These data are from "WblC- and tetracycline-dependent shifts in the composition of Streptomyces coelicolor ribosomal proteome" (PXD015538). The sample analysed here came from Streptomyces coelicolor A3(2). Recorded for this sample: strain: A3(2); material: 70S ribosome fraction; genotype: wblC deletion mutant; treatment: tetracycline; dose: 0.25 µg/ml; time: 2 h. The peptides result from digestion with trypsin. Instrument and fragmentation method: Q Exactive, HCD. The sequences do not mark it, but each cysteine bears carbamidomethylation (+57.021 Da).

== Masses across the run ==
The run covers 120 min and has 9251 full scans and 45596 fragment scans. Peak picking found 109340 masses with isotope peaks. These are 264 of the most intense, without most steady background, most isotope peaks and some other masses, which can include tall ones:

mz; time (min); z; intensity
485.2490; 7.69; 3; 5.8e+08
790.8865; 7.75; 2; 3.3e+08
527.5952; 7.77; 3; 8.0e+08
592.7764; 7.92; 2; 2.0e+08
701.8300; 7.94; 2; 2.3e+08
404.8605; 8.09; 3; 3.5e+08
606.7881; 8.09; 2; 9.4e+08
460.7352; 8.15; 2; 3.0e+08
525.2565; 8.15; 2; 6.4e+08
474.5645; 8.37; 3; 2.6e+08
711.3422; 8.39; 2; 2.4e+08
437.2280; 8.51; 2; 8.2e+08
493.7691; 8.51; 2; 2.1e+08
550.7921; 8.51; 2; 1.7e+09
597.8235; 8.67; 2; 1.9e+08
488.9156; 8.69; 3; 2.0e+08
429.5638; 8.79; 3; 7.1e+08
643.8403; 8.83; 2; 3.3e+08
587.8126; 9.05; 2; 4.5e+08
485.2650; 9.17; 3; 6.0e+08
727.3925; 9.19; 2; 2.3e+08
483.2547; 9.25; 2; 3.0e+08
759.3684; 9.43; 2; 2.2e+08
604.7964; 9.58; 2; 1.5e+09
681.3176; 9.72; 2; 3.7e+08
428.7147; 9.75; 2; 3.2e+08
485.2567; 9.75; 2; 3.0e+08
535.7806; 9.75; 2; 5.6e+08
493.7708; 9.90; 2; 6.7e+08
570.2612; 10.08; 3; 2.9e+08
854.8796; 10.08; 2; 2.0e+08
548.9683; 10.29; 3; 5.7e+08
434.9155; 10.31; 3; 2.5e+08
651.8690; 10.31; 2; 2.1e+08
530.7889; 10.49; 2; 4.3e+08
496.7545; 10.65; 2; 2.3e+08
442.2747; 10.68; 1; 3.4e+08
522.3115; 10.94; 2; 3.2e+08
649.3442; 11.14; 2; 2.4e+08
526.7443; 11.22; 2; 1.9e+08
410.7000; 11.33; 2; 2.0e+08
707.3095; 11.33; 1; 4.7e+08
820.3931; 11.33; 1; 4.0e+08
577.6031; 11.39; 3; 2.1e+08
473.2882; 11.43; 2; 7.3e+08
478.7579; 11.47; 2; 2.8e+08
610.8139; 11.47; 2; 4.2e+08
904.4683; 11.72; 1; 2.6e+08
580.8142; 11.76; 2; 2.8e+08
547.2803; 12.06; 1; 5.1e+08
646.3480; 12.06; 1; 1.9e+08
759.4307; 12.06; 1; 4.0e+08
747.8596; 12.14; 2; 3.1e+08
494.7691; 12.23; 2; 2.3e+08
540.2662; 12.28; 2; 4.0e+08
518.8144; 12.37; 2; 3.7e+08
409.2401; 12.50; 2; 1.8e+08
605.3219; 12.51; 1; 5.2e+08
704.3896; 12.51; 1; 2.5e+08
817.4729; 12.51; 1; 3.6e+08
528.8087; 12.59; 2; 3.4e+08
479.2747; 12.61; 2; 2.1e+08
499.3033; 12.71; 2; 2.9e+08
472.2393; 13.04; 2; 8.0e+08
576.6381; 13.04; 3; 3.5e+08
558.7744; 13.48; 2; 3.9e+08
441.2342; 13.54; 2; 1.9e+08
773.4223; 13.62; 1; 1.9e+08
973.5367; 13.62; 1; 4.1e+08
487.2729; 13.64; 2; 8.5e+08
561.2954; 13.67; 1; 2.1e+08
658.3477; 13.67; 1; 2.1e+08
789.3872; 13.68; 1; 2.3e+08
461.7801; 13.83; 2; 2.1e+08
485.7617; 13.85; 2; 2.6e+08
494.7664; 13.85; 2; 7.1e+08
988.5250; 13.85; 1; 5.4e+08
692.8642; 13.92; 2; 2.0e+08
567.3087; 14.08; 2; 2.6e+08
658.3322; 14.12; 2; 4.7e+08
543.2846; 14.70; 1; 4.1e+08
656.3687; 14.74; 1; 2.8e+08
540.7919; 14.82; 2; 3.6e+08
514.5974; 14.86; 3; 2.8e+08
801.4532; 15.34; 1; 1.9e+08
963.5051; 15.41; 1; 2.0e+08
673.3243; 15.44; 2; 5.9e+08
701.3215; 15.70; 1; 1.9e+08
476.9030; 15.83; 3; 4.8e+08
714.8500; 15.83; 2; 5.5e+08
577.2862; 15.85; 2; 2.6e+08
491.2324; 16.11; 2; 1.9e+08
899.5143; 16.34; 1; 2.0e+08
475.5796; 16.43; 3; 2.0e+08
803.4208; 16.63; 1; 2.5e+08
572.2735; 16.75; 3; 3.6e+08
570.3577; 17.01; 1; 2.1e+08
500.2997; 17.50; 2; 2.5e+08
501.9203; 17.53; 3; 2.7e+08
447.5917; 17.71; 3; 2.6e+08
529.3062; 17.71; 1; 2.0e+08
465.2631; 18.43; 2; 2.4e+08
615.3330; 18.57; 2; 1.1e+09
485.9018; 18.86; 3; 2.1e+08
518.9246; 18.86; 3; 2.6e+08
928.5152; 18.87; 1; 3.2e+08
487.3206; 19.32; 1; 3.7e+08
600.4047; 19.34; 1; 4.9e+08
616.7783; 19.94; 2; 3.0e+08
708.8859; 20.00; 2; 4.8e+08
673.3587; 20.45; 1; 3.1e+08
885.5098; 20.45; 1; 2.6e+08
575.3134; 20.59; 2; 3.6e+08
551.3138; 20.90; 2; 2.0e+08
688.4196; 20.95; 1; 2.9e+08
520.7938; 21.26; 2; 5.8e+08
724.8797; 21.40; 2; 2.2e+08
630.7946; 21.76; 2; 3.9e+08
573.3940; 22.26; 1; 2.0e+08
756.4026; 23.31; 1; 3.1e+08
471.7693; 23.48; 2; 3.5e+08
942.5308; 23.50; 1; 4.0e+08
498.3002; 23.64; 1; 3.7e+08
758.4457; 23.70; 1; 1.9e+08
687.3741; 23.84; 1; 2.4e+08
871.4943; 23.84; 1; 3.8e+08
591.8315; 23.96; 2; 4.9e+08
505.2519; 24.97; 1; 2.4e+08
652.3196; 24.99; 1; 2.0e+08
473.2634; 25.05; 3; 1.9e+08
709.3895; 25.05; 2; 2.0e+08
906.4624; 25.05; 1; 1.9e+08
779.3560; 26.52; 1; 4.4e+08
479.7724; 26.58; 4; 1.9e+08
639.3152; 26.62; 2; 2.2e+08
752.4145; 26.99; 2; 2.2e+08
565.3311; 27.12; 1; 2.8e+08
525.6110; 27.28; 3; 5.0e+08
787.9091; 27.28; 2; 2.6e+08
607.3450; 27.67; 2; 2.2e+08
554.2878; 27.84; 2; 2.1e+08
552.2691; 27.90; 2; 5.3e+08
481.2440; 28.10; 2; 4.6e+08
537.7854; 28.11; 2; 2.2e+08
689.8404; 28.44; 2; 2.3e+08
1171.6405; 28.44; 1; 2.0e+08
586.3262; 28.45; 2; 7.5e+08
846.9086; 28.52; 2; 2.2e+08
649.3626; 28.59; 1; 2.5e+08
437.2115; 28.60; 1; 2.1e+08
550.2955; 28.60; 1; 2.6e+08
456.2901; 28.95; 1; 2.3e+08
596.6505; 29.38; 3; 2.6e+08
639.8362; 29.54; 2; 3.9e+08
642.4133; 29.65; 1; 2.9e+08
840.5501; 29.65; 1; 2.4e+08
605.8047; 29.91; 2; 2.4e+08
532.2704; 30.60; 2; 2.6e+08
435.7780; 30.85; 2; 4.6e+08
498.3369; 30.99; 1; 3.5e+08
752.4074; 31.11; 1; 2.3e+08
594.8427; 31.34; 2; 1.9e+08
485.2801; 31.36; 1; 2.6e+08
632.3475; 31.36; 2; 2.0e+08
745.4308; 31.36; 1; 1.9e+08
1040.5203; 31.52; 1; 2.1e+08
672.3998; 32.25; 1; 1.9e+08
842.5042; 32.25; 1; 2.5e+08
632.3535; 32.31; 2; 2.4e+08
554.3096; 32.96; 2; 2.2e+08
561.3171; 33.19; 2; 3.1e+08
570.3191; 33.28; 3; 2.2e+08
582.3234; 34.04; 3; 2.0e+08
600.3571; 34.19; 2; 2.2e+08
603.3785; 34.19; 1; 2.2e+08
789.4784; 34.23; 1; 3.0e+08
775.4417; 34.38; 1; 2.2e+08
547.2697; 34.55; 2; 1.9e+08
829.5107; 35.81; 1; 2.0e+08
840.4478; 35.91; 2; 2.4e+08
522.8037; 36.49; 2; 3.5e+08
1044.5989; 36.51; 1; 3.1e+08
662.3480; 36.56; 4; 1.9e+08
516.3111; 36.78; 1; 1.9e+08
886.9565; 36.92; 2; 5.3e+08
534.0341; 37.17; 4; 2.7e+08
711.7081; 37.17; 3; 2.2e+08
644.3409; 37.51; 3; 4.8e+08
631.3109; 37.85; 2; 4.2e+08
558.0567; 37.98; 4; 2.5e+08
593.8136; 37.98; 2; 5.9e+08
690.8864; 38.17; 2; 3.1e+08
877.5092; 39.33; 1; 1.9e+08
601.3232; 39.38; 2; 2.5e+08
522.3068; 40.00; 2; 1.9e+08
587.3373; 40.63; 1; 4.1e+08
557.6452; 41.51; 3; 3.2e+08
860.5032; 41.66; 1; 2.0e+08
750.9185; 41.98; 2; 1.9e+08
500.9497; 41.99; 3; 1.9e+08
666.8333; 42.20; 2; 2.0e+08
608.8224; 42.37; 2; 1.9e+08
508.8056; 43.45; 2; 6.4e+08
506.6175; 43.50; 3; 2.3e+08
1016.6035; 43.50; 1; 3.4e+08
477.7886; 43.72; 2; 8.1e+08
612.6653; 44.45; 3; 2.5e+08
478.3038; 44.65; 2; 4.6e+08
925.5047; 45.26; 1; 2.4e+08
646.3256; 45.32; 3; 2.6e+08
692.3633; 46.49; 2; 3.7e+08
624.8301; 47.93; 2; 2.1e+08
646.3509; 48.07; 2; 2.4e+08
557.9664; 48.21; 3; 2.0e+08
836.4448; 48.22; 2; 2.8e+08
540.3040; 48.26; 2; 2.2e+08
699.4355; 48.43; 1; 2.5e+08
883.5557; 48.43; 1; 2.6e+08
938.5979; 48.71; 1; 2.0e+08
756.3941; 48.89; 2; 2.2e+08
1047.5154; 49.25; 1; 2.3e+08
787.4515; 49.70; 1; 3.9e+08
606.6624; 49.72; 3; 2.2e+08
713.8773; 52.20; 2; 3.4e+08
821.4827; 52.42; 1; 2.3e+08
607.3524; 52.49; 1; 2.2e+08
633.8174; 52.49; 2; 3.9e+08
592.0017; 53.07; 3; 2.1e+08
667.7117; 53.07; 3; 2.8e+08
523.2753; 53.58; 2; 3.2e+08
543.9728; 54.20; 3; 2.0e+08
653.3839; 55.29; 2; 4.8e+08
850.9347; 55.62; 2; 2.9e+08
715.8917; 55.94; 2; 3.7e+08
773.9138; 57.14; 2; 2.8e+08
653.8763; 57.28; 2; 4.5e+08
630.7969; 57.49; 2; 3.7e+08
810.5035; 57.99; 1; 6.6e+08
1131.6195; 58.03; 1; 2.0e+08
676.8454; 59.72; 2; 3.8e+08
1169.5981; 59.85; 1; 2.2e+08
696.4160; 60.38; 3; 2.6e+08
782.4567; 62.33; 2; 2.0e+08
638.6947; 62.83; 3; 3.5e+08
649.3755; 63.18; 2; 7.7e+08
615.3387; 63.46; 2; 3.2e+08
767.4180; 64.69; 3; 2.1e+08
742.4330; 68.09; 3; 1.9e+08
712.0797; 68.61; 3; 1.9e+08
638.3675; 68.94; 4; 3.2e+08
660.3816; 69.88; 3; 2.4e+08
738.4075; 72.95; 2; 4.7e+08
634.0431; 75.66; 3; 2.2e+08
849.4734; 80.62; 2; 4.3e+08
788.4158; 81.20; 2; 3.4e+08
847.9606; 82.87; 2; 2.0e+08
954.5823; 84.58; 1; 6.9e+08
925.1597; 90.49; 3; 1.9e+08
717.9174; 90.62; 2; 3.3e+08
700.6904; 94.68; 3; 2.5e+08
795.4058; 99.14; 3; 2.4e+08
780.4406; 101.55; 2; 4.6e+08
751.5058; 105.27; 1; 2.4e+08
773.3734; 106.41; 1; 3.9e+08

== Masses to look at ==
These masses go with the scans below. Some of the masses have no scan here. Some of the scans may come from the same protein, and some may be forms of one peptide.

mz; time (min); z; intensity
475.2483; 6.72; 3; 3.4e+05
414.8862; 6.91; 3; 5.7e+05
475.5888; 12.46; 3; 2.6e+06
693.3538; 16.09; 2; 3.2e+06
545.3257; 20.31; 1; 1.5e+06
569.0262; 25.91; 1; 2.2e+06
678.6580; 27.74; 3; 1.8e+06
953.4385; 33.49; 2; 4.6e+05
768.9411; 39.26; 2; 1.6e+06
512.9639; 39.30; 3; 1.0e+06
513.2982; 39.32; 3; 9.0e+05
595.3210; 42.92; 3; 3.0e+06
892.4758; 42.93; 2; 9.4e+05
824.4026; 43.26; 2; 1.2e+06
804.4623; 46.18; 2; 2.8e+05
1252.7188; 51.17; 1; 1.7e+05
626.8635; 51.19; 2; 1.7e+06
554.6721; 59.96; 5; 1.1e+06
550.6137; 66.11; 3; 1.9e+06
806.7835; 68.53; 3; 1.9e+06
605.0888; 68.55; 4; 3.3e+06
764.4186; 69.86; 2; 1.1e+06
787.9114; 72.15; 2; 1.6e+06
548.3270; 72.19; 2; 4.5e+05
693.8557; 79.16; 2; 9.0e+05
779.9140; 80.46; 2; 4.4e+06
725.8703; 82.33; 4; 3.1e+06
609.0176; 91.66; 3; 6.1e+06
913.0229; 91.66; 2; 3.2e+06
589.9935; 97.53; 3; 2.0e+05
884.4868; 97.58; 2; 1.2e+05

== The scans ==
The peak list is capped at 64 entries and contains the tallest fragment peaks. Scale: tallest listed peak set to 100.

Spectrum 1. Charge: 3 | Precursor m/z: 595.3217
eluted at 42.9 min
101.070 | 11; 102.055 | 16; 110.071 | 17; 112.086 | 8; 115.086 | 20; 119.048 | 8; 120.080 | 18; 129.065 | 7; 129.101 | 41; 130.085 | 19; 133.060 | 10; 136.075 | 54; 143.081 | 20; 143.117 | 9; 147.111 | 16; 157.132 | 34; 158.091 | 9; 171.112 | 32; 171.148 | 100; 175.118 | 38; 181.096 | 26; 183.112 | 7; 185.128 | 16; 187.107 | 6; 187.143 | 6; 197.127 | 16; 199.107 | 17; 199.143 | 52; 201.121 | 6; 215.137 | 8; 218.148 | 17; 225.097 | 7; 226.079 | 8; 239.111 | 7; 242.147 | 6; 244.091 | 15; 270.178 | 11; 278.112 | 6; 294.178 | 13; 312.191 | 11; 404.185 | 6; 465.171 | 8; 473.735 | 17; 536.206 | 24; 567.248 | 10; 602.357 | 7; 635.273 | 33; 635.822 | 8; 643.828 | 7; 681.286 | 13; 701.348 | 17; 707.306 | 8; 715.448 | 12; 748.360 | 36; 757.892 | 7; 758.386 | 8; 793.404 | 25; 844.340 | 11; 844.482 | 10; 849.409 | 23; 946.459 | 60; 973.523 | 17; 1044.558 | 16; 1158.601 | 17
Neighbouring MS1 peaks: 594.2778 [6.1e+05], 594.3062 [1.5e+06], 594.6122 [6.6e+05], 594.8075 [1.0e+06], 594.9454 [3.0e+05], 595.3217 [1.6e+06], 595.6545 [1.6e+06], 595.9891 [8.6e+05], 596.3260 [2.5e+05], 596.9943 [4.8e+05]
Fragment assignments:
y1	147.11
y2	218.15
y5	602.36
y7	844.48
y8	973.52
y9	1044.56
y10	1158.60
y11++	643.83
y12++	701.35
y13++	757.89
y14++	793.40
b2	199.14
b3	270.18
y1-H2O	129.10
y1-NH3	130.09
y2-NH3	201.12
a2	171.15
imm Q	101.07
imm E	102.06
imm R-NH3	112.09
y13++ isotope	758.39
Sequence: VVALDQNAEEIREVAK (99%)
From: Methyltransferase (SCO2317, Q9KXK3)

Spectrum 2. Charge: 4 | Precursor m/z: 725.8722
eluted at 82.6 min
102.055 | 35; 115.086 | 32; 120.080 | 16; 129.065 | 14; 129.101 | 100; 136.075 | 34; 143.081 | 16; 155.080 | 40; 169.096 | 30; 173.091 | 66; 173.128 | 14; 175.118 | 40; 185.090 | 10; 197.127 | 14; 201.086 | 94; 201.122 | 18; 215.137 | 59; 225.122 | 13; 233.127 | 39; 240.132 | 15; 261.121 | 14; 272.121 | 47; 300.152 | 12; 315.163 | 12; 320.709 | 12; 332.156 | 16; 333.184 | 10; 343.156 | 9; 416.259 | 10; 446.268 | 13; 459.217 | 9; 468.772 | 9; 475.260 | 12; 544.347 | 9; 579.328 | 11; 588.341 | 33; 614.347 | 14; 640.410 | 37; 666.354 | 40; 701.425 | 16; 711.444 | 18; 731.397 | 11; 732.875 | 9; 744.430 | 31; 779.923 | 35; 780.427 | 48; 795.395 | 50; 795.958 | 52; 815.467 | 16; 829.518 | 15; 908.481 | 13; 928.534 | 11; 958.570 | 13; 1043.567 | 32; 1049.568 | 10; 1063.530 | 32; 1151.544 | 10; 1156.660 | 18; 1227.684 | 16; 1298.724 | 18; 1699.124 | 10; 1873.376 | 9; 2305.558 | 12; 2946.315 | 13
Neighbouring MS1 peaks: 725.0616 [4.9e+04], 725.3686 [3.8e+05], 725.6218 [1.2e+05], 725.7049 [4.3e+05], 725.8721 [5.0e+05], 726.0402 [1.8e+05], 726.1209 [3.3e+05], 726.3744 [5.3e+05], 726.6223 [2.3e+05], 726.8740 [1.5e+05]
Fragment assignments: none
Sequence: unknown

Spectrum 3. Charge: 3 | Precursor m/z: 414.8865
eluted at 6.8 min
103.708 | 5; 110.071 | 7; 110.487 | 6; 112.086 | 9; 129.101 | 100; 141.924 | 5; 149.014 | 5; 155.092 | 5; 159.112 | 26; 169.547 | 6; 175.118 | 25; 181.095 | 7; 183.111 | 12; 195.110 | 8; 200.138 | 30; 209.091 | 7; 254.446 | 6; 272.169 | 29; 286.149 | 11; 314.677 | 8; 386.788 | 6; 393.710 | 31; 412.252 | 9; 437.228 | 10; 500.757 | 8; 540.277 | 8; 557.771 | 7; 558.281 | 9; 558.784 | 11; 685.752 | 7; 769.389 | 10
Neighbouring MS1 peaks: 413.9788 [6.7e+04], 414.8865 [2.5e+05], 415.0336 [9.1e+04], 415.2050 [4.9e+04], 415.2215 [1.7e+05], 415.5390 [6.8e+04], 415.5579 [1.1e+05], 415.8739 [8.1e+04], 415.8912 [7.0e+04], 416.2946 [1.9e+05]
Fragment assignments:
y1	175.12
y2	272.17
y10++	557.77
b6++	314.68
imm R-NH3	112.09
Sequence: KLNQGSLDDPR (60%)
From: Polyamine aminopropyltransferase 1 (speE1, Q9L091), if the peptide is right

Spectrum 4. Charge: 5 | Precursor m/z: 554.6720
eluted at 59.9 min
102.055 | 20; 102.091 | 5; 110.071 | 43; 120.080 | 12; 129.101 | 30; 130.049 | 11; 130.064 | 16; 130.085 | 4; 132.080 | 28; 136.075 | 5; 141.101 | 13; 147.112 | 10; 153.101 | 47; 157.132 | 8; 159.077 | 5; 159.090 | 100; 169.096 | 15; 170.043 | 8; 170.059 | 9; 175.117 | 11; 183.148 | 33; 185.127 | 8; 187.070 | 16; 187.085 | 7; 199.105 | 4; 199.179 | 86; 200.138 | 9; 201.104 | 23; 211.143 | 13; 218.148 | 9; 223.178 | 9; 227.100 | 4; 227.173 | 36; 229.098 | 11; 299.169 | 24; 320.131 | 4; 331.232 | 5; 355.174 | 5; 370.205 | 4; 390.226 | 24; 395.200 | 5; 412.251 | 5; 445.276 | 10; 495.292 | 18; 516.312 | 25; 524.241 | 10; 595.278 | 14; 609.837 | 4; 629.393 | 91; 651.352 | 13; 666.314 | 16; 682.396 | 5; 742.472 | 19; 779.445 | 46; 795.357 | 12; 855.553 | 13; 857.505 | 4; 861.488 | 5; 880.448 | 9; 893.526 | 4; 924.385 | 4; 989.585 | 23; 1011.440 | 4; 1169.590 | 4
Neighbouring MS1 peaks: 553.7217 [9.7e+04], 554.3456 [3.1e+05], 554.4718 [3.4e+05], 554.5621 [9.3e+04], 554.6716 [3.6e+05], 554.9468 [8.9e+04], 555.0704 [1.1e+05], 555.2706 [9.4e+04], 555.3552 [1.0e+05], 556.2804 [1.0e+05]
Fragment assignments: none
Sequence: unknown

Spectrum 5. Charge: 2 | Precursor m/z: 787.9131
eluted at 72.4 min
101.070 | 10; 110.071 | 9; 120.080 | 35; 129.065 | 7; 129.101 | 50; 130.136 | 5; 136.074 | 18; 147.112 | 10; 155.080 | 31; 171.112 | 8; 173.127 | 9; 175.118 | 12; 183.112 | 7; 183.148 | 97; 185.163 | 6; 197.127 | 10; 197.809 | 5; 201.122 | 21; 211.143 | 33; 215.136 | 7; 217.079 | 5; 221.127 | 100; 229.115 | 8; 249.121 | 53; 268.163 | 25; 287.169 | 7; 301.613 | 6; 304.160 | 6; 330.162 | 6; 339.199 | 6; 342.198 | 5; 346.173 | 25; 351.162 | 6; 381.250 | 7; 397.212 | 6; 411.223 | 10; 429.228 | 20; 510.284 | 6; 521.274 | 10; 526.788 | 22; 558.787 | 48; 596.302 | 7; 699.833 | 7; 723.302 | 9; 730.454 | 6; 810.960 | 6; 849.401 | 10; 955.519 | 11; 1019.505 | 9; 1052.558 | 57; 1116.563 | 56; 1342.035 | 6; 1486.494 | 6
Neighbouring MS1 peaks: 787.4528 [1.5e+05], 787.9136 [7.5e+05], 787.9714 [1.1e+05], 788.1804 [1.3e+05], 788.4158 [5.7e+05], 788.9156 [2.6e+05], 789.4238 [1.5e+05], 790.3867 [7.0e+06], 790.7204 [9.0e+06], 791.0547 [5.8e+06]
Fragment assignments:
y1	147.11
y3	351.16
y5	521.27
y8	849.40
y10	1019.51
y11	1116.56
y11++	558.79
b2	249.12
b3	346.17
y1-H2O	129.10
y3-CH4SO	287.17
y10-CH4SO	955.52
y11-CH4SO	1052.56
y11-CH4SO++	526.79
a2	221.13
int IPG	268.16
int PGLA	339.20
int PGLAEQ	596.30
imm Q	101.07
imm F	120.08
Sequence: TFPIPGLAEQGIGM(+15.99)K (99%)
From: Oxidoreductase (SCO3092, Q8CJX7)

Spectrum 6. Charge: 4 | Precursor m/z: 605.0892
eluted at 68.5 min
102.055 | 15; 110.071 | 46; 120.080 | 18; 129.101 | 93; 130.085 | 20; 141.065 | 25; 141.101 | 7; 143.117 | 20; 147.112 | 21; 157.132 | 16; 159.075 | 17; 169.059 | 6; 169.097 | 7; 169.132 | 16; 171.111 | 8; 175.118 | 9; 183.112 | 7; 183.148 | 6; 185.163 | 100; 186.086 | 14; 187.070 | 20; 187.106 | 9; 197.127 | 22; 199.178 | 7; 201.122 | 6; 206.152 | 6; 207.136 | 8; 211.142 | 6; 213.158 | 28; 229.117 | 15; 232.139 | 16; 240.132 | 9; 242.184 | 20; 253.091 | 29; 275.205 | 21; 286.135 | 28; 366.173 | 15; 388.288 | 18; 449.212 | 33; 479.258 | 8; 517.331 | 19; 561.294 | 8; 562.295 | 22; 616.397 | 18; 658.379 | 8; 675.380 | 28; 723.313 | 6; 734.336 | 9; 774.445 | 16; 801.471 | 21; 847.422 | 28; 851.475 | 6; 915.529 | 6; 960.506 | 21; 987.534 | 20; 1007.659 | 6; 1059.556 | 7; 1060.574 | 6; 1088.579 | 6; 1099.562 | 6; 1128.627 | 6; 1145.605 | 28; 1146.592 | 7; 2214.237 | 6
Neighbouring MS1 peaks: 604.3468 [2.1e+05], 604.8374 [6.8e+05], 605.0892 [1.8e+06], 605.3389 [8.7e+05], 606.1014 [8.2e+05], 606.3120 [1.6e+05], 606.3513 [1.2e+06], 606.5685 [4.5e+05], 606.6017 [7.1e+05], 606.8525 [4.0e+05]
Fragment assignments:
y1	147.11
y2	275.21
y3	388.29
y4	517.33
y5	616.40
y7	801.47
y9	987.53
y10	1088.58
y11	1145.61
b2	213.16
y1-H2O	129.10
y1-NH3	130.09
a2	185.16
int VAD	286.14
int HDL	366.17
int PVHD	449.21
int HDLL	479.26
int PVHDL	562.30
int PVHDLL	675.38
imm E	102.06
imm H	110.07
Sequence: IVADVPVHDLLVGTGEGQVELKK isolated at M+1 (90%)
From: Integral membrane protein (SCO2196, Q9S2P0)

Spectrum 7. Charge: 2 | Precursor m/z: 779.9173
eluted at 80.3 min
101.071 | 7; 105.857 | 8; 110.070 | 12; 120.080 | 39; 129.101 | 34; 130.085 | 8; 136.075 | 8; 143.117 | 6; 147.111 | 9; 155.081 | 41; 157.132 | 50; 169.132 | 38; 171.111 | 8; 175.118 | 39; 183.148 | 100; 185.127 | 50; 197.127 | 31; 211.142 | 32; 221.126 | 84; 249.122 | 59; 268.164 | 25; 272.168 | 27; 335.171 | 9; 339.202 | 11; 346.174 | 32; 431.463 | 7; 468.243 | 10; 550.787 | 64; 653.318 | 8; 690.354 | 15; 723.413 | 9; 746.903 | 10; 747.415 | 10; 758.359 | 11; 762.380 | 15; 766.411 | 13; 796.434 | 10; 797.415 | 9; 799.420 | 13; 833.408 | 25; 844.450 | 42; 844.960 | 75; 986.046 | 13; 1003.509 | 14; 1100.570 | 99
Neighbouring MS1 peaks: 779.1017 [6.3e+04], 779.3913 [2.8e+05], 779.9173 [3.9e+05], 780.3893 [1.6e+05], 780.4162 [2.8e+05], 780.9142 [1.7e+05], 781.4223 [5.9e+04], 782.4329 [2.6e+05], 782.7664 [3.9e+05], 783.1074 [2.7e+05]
Against scan 5, the neutral mass is about 15.99 Da lighter. Shared peaks include that scan's b2, b3 and y1. Moved by the same mass, divided by the ion's charge: scan 5's y3 to 335.17, y8 to 833.41, y10 to 1003.51, y11 to 1100.57, y11++ to 550.79.
Fragment assignments:
y1	147.11
y3	335.17
y7	762.38
y8	833.41
y10	1003.51
y11	1100.57
y11++	550.79
b2	249.12
b3	346.17
y1-H2O	129.10
y1-NH3	130.09
a2	221.13
int IPG	268.16
int PGLA	339.20
int PGLAE	468.24
imm Q	101.07
imm F	120.08
Sequence: TFPIPGLAEQGIGMK (99%)
From: Oxidoreductase (SCO3092, Q8CJX7)

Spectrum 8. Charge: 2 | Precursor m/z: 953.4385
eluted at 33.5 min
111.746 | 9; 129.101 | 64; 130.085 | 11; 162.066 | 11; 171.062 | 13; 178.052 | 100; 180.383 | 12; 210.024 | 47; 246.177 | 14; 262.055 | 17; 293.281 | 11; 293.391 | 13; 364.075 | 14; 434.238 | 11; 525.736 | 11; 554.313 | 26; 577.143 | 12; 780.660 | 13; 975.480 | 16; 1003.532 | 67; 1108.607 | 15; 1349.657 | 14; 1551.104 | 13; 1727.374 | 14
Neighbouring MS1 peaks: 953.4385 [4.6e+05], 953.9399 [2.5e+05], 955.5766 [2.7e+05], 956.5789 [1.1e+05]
Fragment assignments:
y9	1003.53
y11	1349.66
Sequence: AGNENAWCPPNAQHALR (60%)
From: Oxidoreductase (SCO3092, Q8CJX7), if the peptide is right

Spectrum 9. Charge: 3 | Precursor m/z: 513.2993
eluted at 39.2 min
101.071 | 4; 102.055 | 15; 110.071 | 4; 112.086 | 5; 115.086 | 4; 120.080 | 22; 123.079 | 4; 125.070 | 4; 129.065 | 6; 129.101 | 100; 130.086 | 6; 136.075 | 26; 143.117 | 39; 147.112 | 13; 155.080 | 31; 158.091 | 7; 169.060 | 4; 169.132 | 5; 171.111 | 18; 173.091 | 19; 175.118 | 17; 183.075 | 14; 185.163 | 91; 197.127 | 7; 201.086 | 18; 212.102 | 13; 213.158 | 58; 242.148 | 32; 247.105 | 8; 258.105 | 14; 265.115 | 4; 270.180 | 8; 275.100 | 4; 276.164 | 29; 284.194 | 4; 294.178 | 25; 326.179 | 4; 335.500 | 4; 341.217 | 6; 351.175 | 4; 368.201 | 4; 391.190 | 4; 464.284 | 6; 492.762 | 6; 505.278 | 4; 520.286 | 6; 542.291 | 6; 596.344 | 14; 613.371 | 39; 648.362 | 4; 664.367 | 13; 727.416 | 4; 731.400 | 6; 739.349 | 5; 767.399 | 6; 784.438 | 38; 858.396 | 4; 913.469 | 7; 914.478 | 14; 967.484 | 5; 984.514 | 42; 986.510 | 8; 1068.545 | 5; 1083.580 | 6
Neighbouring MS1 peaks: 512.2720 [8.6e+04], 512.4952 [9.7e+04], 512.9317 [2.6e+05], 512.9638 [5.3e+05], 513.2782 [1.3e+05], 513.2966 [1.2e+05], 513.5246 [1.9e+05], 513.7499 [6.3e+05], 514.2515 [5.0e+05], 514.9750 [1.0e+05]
Fragment assignments:
y1	147.11
y5	613.37
y6	727.42
y7	784.44
y8	913.47
y9	984.51
y9++	492.76
y10	1083.58
y10++	542.29
y12++	648.36
b2	129.07
b3	242.15
b4	341.22
y1-H2O	129.10
y1-NH3	130.09
y5-NH3	596.34
y9-NH3	967.48
a2	101.07
int AEG	258.11
int GIV	270.18
int LVA	284.19
int PNR	368.20
imm E	102.06
imm R-NH3	112.09
y8 isotope	914.48
Sequence: AGIVLVAEGNPNRVK isolated at M+1 (99%)
From: Integral membrane protein (SCO2196, Q9S2P0)

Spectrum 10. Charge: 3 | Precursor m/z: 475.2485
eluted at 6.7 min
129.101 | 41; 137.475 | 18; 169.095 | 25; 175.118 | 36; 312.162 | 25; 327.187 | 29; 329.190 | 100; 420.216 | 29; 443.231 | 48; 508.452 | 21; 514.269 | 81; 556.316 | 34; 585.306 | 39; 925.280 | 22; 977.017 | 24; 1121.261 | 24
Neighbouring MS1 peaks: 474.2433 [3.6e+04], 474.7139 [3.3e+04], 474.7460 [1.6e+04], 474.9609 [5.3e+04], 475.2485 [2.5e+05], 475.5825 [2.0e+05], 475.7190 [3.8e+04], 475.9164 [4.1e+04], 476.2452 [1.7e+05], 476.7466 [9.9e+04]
Fragment assignments:
y1	175.12
y3	329.19
y4	443.23
y5	514.27
y6	585.31
b6++	327.19
b8++	420.22
y3-NH3	312.16
int PA	169.10
Sequence: ARKEPAADAANPGR (90%)
From: Integral membrane protein (SCO2196, Q9S2P0)

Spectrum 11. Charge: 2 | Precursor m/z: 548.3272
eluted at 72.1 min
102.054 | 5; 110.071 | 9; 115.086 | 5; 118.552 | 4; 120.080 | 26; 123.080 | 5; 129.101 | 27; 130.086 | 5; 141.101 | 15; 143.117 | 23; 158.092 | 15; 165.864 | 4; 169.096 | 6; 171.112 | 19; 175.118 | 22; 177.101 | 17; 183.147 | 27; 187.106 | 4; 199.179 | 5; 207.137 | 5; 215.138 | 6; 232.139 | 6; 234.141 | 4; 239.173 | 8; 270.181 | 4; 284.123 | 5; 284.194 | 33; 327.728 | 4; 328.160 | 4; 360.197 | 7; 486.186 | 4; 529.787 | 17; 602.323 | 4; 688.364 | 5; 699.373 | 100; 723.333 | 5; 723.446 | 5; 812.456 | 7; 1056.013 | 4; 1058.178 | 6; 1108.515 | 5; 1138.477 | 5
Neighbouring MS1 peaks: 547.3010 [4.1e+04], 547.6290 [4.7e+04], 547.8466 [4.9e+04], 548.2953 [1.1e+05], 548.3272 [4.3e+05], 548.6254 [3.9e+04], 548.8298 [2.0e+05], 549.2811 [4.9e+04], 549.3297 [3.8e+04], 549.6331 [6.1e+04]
Fragment assignments:
y1	175.12
y3	360.20
y5	602.32
y6	699.37
y7	812.46
b2	171.11
b3	284.19
y1-NH3	158.09
a2	143.12
imm E	102.05
Sequence: LGLLPLENAR (99%)
From: Integral membrane protein (SCO4849, Q9KZ97)

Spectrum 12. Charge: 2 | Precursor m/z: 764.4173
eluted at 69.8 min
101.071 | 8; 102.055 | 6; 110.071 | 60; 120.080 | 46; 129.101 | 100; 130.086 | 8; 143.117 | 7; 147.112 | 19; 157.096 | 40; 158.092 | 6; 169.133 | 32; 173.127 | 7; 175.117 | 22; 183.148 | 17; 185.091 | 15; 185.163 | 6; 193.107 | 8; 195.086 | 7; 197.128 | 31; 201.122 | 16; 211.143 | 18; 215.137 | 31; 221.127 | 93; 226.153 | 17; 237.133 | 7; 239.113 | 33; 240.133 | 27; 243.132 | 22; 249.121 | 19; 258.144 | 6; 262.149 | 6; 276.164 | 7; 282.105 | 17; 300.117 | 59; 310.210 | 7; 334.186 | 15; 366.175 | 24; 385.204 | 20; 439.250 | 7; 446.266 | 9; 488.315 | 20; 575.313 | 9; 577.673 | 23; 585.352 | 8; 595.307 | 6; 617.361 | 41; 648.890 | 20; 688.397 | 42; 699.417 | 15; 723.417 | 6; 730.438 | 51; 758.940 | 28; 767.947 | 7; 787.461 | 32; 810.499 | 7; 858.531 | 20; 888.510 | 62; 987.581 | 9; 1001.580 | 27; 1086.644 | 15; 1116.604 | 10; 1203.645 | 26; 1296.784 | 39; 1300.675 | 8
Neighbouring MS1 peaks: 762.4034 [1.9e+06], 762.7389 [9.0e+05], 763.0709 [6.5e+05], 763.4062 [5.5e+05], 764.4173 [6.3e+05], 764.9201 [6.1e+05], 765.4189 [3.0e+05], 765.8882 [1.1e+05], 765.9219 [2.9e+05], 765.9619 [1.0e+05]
Fragment assignments:
y1	175.12
y2	262.15
y4	446.27
y5	575.31
y6	688.40
y7	787.46
y8	888.51
y9	1001.58
y10	1116.60
y11	1203.65
y12	1300.68
b2	157.10
y1-NH3	158.09
a2	129.10
int PSD-H2O	282.11
int PSD	300.12
imm E	102.06
Sequence: VGAPSDITVIELASR (99%)
From: Integral membrane protein (SCO4849, Q9KZ97)

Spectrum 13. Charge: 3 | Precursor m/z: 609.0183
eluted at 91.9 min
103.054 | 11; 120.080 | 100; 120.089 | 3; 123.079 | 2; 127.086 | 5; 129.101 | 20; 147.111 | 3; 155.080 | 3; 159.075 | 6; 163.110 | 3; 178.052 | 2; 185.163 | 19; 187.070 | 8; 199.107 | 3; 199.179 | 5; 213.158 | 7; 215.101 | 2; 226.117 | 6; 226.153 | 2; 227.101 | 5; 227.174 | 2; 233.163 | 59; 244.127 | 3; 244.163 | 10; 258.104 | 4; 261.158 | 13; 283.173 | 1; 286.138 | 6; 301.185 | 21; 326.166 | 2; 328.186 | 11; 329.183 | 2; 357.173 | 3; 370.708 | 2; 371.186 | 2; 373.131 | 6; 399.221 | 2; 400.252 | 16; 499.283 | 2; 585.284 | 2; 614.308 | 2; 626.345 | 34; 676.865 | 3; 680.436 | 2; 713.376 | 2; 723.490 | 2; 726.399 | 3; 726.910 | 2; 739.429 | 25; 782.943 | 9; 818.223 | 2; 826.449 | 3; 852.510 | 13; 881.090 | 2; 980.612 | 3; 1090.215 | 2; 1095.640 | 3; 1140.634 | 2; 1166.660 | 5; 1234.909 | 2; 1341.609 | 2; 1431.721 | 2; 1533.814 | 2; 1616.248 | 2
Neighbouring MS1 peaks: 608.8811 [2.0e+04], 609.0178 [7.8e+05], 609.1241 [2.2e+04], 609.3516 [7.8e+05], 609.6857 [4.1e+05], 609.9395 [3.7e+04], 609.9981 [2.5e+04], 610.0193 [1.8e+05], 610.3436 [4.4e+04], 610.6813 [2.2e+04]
Fragment assignments:
y1	147.11
y2	244.16
y3	301.19
y4	400.25
y6	626.35
y7	739.43
y8	852.51
y9	980.61
y10	1095.64
y11	1166.66
y13++	676.87
y14++	726.40
y15++	782.94
b2	261.16
y1-H2O	129.10
y2-H2O	226.15
y3-H2O	283.17
a2	233.16
int GP-CO	127.09
int GP	155.08
int DA-CO	159.08
int LV-CO	185.16
int DA	187.07
int PE-CO	199.11
int IL-CO	199.18
int LV	213.16
int VD	215.10
int PE	227.10
int IL	227.17
int DK	244.13
int DAA	258.10
int VDA	286.14
int PEV	326.17
int LVD	328.19
int VDAA	357.17
int DAAD	373.13
int LVDA	399.22
imm F	120.08
Sequence: FILVDAADKILPEVGPK (99%)
From: Oxidoreductase (SCO3092, Q8CJX7)

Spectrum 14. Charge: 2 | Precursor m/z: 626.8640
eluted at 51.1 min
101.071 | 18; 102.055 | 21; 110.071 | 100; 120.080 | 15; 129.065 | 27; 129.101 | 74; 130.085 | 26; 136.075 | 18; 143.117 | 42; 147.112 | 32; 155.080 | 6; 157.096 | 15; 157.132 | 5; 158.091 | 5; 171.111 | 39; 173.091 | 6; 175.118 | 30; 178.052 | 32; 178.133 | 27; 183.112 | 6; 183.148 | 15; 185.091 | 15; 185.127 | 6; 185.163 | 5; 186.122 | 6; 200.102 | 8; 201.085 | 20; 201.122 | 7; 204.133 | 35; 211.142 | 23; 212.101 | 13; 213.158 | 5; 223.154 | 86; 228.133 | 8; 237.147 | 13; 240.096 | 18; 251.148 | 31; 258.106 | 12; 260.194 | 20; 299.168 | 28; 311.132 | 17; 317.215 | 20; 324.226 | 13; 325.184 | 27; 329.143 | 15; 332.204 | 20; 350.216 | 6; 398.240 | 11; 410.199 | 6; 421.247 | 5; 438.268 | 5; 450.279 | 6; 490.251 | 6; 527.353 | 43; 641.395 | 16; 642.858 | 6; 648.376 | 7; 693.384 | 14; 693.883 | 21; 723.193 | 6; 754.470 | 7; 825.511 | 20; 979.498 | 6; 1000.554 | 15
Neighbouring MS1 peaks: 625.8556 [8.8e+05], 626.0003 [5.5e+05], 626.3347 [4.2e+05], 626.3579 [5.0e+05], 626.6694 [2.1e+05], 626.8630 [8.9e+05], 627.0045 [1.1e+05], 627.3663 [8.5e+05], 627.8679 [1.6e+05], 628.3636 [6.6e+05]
Fragment assignments:
y1	147.11
y2	204.13
y3	317.22
y5	527.35
y6	641.40
y7	754.47
y8	825.51
b2	171.11
y1-H2O	129.10
y1-NH3	130.09
y2-H2O	186.12
b4-H2O	410.20
a2	143.12
int ALN	299.17
int AEQ-H2O	311.13
int PLI	324.23
int LNP	325.18
int AEQ	329.14
int LNPL	438.27
imm Q	101.07
imm E	102.06
Sequence: VAEQALNPLIGK (99%)
From: Methyltransferase (SCO2317, Q9KXK3)

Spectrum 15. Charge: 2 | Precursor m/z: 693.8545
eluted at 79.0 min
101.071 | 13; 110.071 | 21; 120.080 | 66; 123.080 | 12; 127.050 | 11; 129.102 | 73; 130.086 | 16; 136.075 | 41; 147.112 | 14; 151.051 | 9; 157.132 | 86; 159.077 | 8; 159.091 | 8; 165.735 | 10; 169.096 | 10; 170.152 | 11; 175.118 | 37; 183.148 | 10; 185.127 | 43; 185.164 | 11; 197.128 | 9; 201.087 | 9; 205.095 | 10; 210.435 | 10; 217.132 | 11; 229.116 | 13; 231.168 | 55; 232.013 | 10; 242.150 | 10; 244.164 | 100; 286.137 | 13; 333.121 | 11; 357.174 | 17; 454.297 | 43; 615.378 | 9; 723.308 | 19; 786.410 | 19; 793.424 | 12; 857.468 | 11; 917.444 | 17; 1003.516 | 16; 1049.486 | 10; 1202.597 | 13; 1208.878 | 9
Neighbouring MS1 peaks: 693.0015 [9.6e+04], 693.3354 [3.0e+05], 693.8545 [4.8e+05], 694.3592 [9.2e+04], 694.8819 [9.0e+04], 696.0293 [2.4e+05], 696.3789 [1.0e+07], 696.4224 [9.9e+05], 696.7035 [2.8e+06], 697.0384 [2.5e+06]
Fragment assignments:
y1	147.11
y2	244.16
y4	454.30
y7	786.41
y8	917.44
y11	1202.60
b2	185.13
b3	242.15
b4	357.17
y1-H2O	129.10
y1-NH3	130.09
a2	157.13
int LGD	286.14
int MSN	333.12
Sequence: ALGDLMSNMPLPK (99%)
From: Integral membrane protein (SCO2196, Q9S2P0)

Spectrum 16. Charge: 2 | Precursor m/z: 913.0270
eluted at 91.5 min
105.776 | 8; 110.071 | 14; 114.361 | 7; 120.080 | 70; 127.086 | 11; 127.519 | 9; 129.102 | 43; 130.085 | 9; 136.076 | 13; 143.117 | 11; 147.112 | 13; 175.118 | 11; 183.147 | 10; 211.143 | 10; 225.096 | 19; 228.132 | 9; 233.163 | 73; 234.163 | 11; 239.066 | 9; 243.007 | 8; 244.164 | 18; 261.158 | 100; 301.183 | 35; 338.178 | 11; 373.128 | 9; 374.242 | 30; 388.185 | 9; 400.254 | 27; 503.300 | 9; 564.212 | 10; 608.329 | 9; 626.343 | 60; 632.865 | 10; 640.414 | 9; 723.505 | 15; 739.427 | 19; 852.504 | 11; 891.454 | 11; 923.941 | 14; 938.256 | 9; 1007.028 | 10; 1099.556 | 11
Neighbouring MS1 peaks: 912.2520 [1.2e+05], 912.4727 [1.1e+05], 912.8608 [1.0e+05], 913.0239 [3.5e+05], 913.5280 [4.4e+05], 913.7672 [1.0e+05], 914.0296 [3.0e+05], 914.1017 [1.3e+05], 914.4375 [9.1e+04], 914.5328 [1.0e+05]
The same neutral mass as scan 13, in a different charge state and at about the same time. Recurring here: that scan's b2, y1, y2, y3, y4, y6, y7 and y8.
Fragment assignments:
y1	147.11
y2	244.16
y3	301.18
y4	400.25
y6	626.34
y7	739.43
y8	852.50
b2	261.16
b3	374.24
y1-H2O	129.10
y1-NH3	130.09
y6-H2O	608.33
a2	233.16
int LP-CO	183.15
int LP	211.14
imm F	120.08
Sequence: FILVDAADKILPEVGPK (90%)
From: Oxidoreductase (SCO3092, Q8CJX7)

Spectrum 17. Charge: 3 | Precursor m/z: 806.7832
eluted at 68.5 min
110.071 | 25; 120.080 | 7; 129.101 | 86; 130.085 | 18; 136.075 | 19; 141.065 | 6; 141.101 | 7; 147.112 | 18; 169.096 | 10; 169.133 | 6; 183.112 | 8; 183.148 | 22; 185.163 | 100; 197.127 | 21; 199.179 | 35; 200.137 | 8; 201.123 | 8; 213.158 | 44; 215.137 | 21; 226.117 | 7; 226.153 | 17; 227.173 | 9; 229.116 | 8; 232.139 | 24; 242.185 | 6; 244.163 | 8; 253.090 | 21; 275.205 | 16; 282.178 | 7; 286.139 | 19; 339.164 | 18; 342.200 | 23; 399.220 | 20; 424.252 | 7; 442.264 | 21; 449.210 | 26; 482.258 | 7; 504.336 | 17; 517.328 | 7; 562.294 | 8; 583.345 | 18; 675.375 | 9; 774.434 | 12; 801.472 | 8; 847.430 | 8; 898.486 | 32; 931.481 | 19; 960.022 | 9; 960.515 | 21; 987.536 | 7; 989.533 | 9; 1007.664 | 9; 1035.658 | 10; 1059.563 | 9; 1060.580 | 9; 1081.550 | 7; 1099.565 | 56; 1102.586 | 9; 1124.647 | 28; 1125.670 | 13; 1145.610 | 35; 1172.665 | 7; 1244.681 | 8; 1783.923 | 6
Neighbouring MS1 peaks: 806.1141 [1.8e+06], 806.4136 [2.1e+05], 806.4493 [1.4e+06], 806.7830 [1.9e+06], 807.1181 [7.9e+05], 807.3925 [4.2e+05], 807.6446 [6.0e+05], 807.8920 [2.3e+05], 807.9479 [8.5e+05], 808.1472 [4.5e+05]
Fragment assignments:
y1	147.11
y2	275.21
y4	517.33
y7	801.47
y9	987.54
y11	1145.61
y12	1244.68
y18++	960.02
y21++	1102.59
b2	213.16
b4	399.22
b10	1059.56
b11	1172.67
y1-H2O	129.10
y1-NH3	130.09
b18-NH3	1783.92
a2	185.16
int VAD	286.14
int DLL	342.20
int PVHD	449.21
int PVHDL	562.29
int PVHDLL	675.38
imm H	110.07
y18++ isotope	960.52
Sequence: IVADVPVHDLLVGTGEGQVELKK isolated at M+2 (99%)
From: Integral membrane protein (SCO2196, Q9S2P0)

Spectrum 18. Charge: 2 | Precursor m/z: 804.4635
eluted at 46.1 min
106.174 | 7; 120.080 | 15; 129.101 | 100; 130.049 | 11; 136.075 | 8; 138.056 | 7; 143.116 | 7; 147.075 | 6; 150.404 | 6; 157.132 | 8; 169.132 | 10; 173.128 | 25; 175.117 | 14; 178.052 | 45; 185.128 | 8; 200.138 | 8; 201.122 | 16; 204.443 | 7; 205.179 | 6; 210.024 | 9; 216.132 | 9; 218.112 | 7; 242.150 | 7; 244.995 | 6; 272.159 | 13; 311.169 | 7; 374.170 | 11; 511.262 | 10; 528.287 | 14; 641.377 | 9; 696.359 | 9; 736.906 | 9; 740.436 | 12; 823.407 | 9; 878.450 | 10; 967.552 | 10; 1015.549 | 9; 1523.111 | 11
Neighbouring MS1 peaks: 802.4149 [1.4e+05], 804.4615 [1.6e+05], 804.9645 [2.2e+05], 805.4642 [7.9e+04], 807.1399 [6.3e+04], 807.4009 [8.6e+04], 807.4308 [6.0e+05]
Fragment assignments:
y1	175.12
y4	528.29
y5	641.38
y6	740.44
b2	201.12
b3	272.16
b10	967.55
y4-NH3	511.26
a2	173.13
Sequence: TVALQQGAVVLPQQR (90%)
From: Integral membrane protein (SCO7001, Q9KZF2)

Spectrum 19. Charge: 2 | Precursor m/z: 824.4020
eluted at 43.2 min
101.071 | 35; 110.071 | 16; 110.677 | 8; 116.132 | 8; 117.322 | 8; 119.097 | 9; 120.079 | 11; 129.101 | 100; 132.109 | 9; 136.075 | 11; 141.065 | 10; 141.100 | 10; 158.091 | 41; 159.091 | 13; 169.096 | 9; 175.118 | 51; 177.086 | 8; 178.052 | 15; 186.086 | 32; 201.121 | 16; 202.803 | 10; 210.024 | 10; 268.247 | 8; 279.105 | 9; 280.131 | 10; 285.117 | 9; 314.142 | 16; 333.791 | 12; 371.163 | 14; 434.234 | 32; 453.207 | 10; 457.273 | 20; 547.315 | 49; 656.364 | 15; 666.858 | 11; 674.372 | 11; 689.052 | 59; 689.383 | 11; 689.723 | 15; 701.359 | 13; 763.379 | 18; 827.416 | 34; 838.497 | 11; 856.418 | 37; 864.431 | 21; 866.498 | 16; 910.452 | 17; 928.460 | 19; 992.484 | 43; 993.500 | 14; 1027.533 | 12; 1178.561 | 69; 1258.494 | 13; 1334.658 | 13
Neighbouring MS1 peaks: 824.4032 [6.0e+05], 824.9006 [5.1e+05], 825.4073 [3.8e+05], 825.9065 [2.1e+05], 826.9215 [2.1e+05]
Fragment assignments:
y1	175.12
y4	434.23
y5	547.32
y7	763.38
y8	864.43
y9	992.48
y10	1178.56
y12	1334.66
b2	186.09
b3	314.14
b4	371.16
b5-NH3	453.21
a2	158.09
imm Q	101.07
imm W	159.09
Sequence: NAQGVWQTTDIASTR (99%)
From: Lipoprotein (SCO5022, Q9KY80)

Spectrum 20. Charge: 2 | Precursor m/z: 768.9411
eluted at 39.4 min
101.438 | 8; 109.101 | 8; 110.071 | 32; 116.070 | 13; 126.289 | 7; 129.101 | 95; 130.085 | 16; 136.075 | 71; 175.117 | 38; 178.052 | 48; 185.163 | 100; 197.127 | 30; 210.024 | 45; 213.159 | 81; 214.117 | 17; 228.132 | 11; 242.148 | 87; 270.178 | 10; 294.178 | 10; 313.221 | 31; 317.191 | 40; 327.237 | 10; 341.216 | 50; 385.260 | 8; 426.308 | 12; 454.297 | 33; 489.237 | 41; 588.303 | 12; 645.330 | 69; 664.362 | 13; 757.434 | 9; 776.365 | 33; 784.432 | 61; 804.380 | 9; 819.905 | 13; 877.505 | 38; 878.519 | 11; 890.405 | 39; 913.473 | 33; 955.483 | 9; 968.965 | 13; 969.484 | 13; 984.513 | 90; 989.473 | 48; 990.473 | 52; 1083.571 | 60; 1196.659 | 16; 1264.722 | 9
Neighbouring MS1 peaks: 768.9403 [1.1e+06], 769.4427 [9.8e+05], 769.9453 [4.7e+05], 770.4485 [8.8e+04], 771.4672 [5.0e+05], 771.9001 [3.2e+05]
Fragment assignments:
y7	784.43
y8	913.47
y9	984.51
y10	1083.57
y11	1196.66
b3	242.15
b4	341.22
b5	454.30
y1-H2O	129.10
y1-NH3	130.09
a4	313.22
int GIV	270.18
Sequence: AGIVLVAEGNPNRVK (90%)
From: Integral membrane protein (SCO2196, Q9S2P0)

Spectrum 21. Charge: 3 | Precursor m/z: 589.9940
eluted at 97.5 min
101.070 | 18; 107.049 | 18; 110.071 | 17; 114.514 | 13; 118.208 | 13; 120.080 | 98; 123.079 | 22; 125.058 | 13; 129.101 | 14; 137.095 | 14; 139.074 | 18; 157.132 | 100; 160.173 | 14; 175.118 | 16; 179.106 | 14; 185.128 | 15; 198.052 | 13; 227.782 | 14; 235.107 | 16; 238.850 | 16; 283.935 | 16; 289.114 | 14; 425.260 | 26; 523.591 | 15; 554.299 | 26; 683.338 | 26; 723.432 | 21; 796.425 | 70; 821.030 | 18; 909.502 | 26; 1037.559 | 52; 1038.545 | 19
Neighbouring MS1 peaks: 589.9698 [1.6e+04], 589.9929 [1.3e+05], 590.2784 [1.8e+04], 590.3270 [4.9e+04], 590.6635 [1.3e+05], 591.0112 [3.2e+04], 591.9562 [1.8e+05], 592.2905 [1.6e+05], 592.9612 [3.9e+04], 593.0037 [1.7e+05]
Fragment assignments:
y1	175.12
y3	425.26
y4	554.30
y5	683.34
y6	796.43
y7	909.50
y8	1037.56
b2	185.13
a2	157.13
int SF	235.11
imm Q	101.07
imm H	110.07
imm F	120.08
Sequence: ALQSFALQLLEEHLR (99%)
From: Metal-sensitive transcriptional regulator (SCO4136, Q9KZW5)

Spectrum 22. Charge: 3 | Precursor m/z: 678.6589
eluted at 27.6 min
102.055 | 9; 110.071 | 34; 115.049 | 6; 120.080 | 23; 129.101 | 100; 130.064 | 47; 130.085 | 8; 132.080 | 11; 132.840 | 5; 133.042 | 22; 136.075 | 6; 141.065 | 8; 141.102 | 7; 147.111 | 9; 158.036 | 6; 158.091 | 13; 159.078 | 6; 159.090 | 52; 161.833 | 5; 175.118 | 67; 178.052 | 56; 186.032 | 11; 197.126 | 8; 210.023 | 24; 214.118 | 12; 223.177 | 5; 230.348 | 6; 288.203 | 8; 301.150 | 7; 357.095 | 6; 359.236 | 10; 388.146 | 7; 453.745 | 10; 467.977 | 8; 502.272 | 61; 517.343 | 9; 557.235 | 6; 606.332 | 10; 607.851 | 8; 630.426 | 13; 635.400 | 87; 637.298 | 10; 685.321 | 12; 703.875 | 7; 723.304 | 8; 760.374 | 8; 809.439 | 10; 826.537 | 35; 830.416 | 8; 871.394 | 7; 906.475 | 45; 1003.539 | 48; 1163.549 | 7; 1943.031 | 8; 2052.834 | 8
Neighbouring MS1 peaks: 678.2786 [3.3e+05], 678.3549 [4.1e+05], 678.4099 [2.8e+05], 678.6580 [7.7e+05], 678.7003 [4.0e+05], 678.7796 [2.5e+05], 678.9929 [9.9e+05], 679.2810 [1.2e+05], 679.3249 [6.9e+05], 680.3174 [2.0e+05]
Fragment assignments:
y1	175.12
y2	288.20
y3	359.24
y7	809.44
y8	906.48
y8++	453.75
y9	1003.54
y9++	502.27
y10	1163.55
b7	685.32
b8	871.39
y1-NH3	158.09
b3-H2O++	120.08
imm E	102.06
imm H	110.07
imm C(cam)	133.04
imm W	159.09
Sequence: KAGNENAWCPPNAQHALR (90%)
From: Oxidoreductase (SCO3092, Q8CJX7)

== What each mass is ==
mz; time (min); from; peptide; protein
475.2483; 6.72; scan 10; ARKEPAADAANPGR; Integral membrane protein (Q9S2P0)
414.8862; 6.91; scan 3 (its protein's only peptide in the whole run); KLNQGSLDDPR (uncertain); speE1, if the peptide is right (rests on one peptide)
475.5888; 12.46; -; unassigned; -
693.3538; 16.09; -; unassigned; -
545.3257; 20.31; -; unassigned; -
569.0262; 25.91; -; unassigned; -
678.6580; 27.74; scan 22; KAGNENAWCPPNAQHALR; Oxidoreductase (Q8CJX7)
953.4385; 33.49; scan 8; AGNENAWCPPNAQHALR (uncertain); Oxidoreductase (Q8CJX7), if the peptide is right
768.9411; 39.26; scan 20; AGIVLVAEGNPNRVK; Integral membrane protein (Q9S2P0)
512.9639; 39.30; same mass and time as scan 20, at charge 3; AGIVLVAEGNPNRVK; Integral membrane protein (Q9S2P0)
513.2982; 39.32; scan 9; AGIVLVAEGNPNRVK isolated at M+1; Integral membrane protein (Q9S2P0)
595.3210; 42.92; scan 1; VVALDQNAEEIREVAK; Methyltransferase (Q9KXK3)
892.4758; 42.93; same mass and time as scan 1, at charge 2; VVALDQNAEEIREVAK; Methyltransferase (Q9KXK3)
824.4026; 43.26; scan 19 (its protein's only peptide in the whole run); NAQGVWQTTDIASTR; Lipoprotein (Q9KY80) (rests on one peptide)
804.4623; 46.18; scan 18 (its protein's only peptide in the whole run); TVALQQGAVVLPQQR; Integral membrane protein (Q9KZF2) (rests on one peptide)
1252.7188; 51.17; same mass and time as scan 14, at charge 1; VAEQALNPLIGK; Methyltransferase (Q9KXK3)
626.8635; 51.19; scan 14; VAEQALNPLIGK; Methyltransferase (Q9KXK3)
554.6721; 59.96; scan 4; unassigned; -
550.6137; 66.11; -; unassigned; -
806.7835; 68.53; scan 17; IVADVPVHDLLVGTGEGQVELKK isolated at M+2; Integral membrane protein (Q9S2P0)
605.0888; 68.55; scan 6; IVADVPVHDLLVGTGEGQVELKK isolated at M+1; Integral membrane protein (Q9S2P0)
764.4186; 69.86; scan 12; VGAPSDITVIELASR; Integral membrane protein (Q9KZ97)
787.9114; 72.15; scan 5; TFPIPGLAEQGIGM(+15.99)K; Oxidoreductase (Q8CJX7)
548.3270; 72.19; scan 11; LGLLPLENAR; Integral membrane protein (Q9KZ97)
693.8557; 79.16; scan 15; ALGDLMSNMPLPK; Integral membrane protein (Q9S2P0)
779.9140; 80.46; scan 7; TFPIPGLAEQGIGMK; Oxidoreductase (Q8CJX7)
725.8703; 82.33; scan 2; unassigned; -
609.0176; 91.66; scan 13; FILVDAADKILPEVGPK; Oxidoreductase (Q8CJX7)
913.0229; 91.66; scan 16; FILVDAADKILPEVGPK; Oxidoreductase (Q8CJX7)
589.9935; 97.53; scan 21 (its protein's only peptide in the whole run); ALQSFALQLLEEHLR; Metal-sensitive transcriptional regulator (Q9KZW5) (rests on one peptide)
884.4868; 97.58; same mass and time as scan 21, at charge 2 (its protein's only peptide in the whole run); ALQSFALQLLEEHLR; Metal-sensitive transcriptional regulator (Q9KZW5) (rests on one peptide)

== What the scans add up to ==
- Scans 1 and 14: 2 peptides of Methyltransferase (SCO2317, Q9KXK3). These scans cover residues 38-53 and 216-227 of its 244 residues.
- Scans 5, 7, 13, 16 and 22: 3 peptides of Oxidoreductase (SCO3092, Q8CJX7). These scans cover residues 91-105, 176-192 and 290-307 of its 446 residues. Scan 8 may belong here too.
- Scans 6, 9, 10, 15, 17 and 20: 4 peptides of Integral membrane protein (SCO2196, Q9S2P0). These scans cover residues 2-15, 129-143, 156-178 and 204-216 of its 234 residues.
- Scans 11 and 12: 2 peptides of Integral membrane protein (SCO4849, Q9KZ97). These scans cover residues 302-311 and 420-434 of its 436 residues.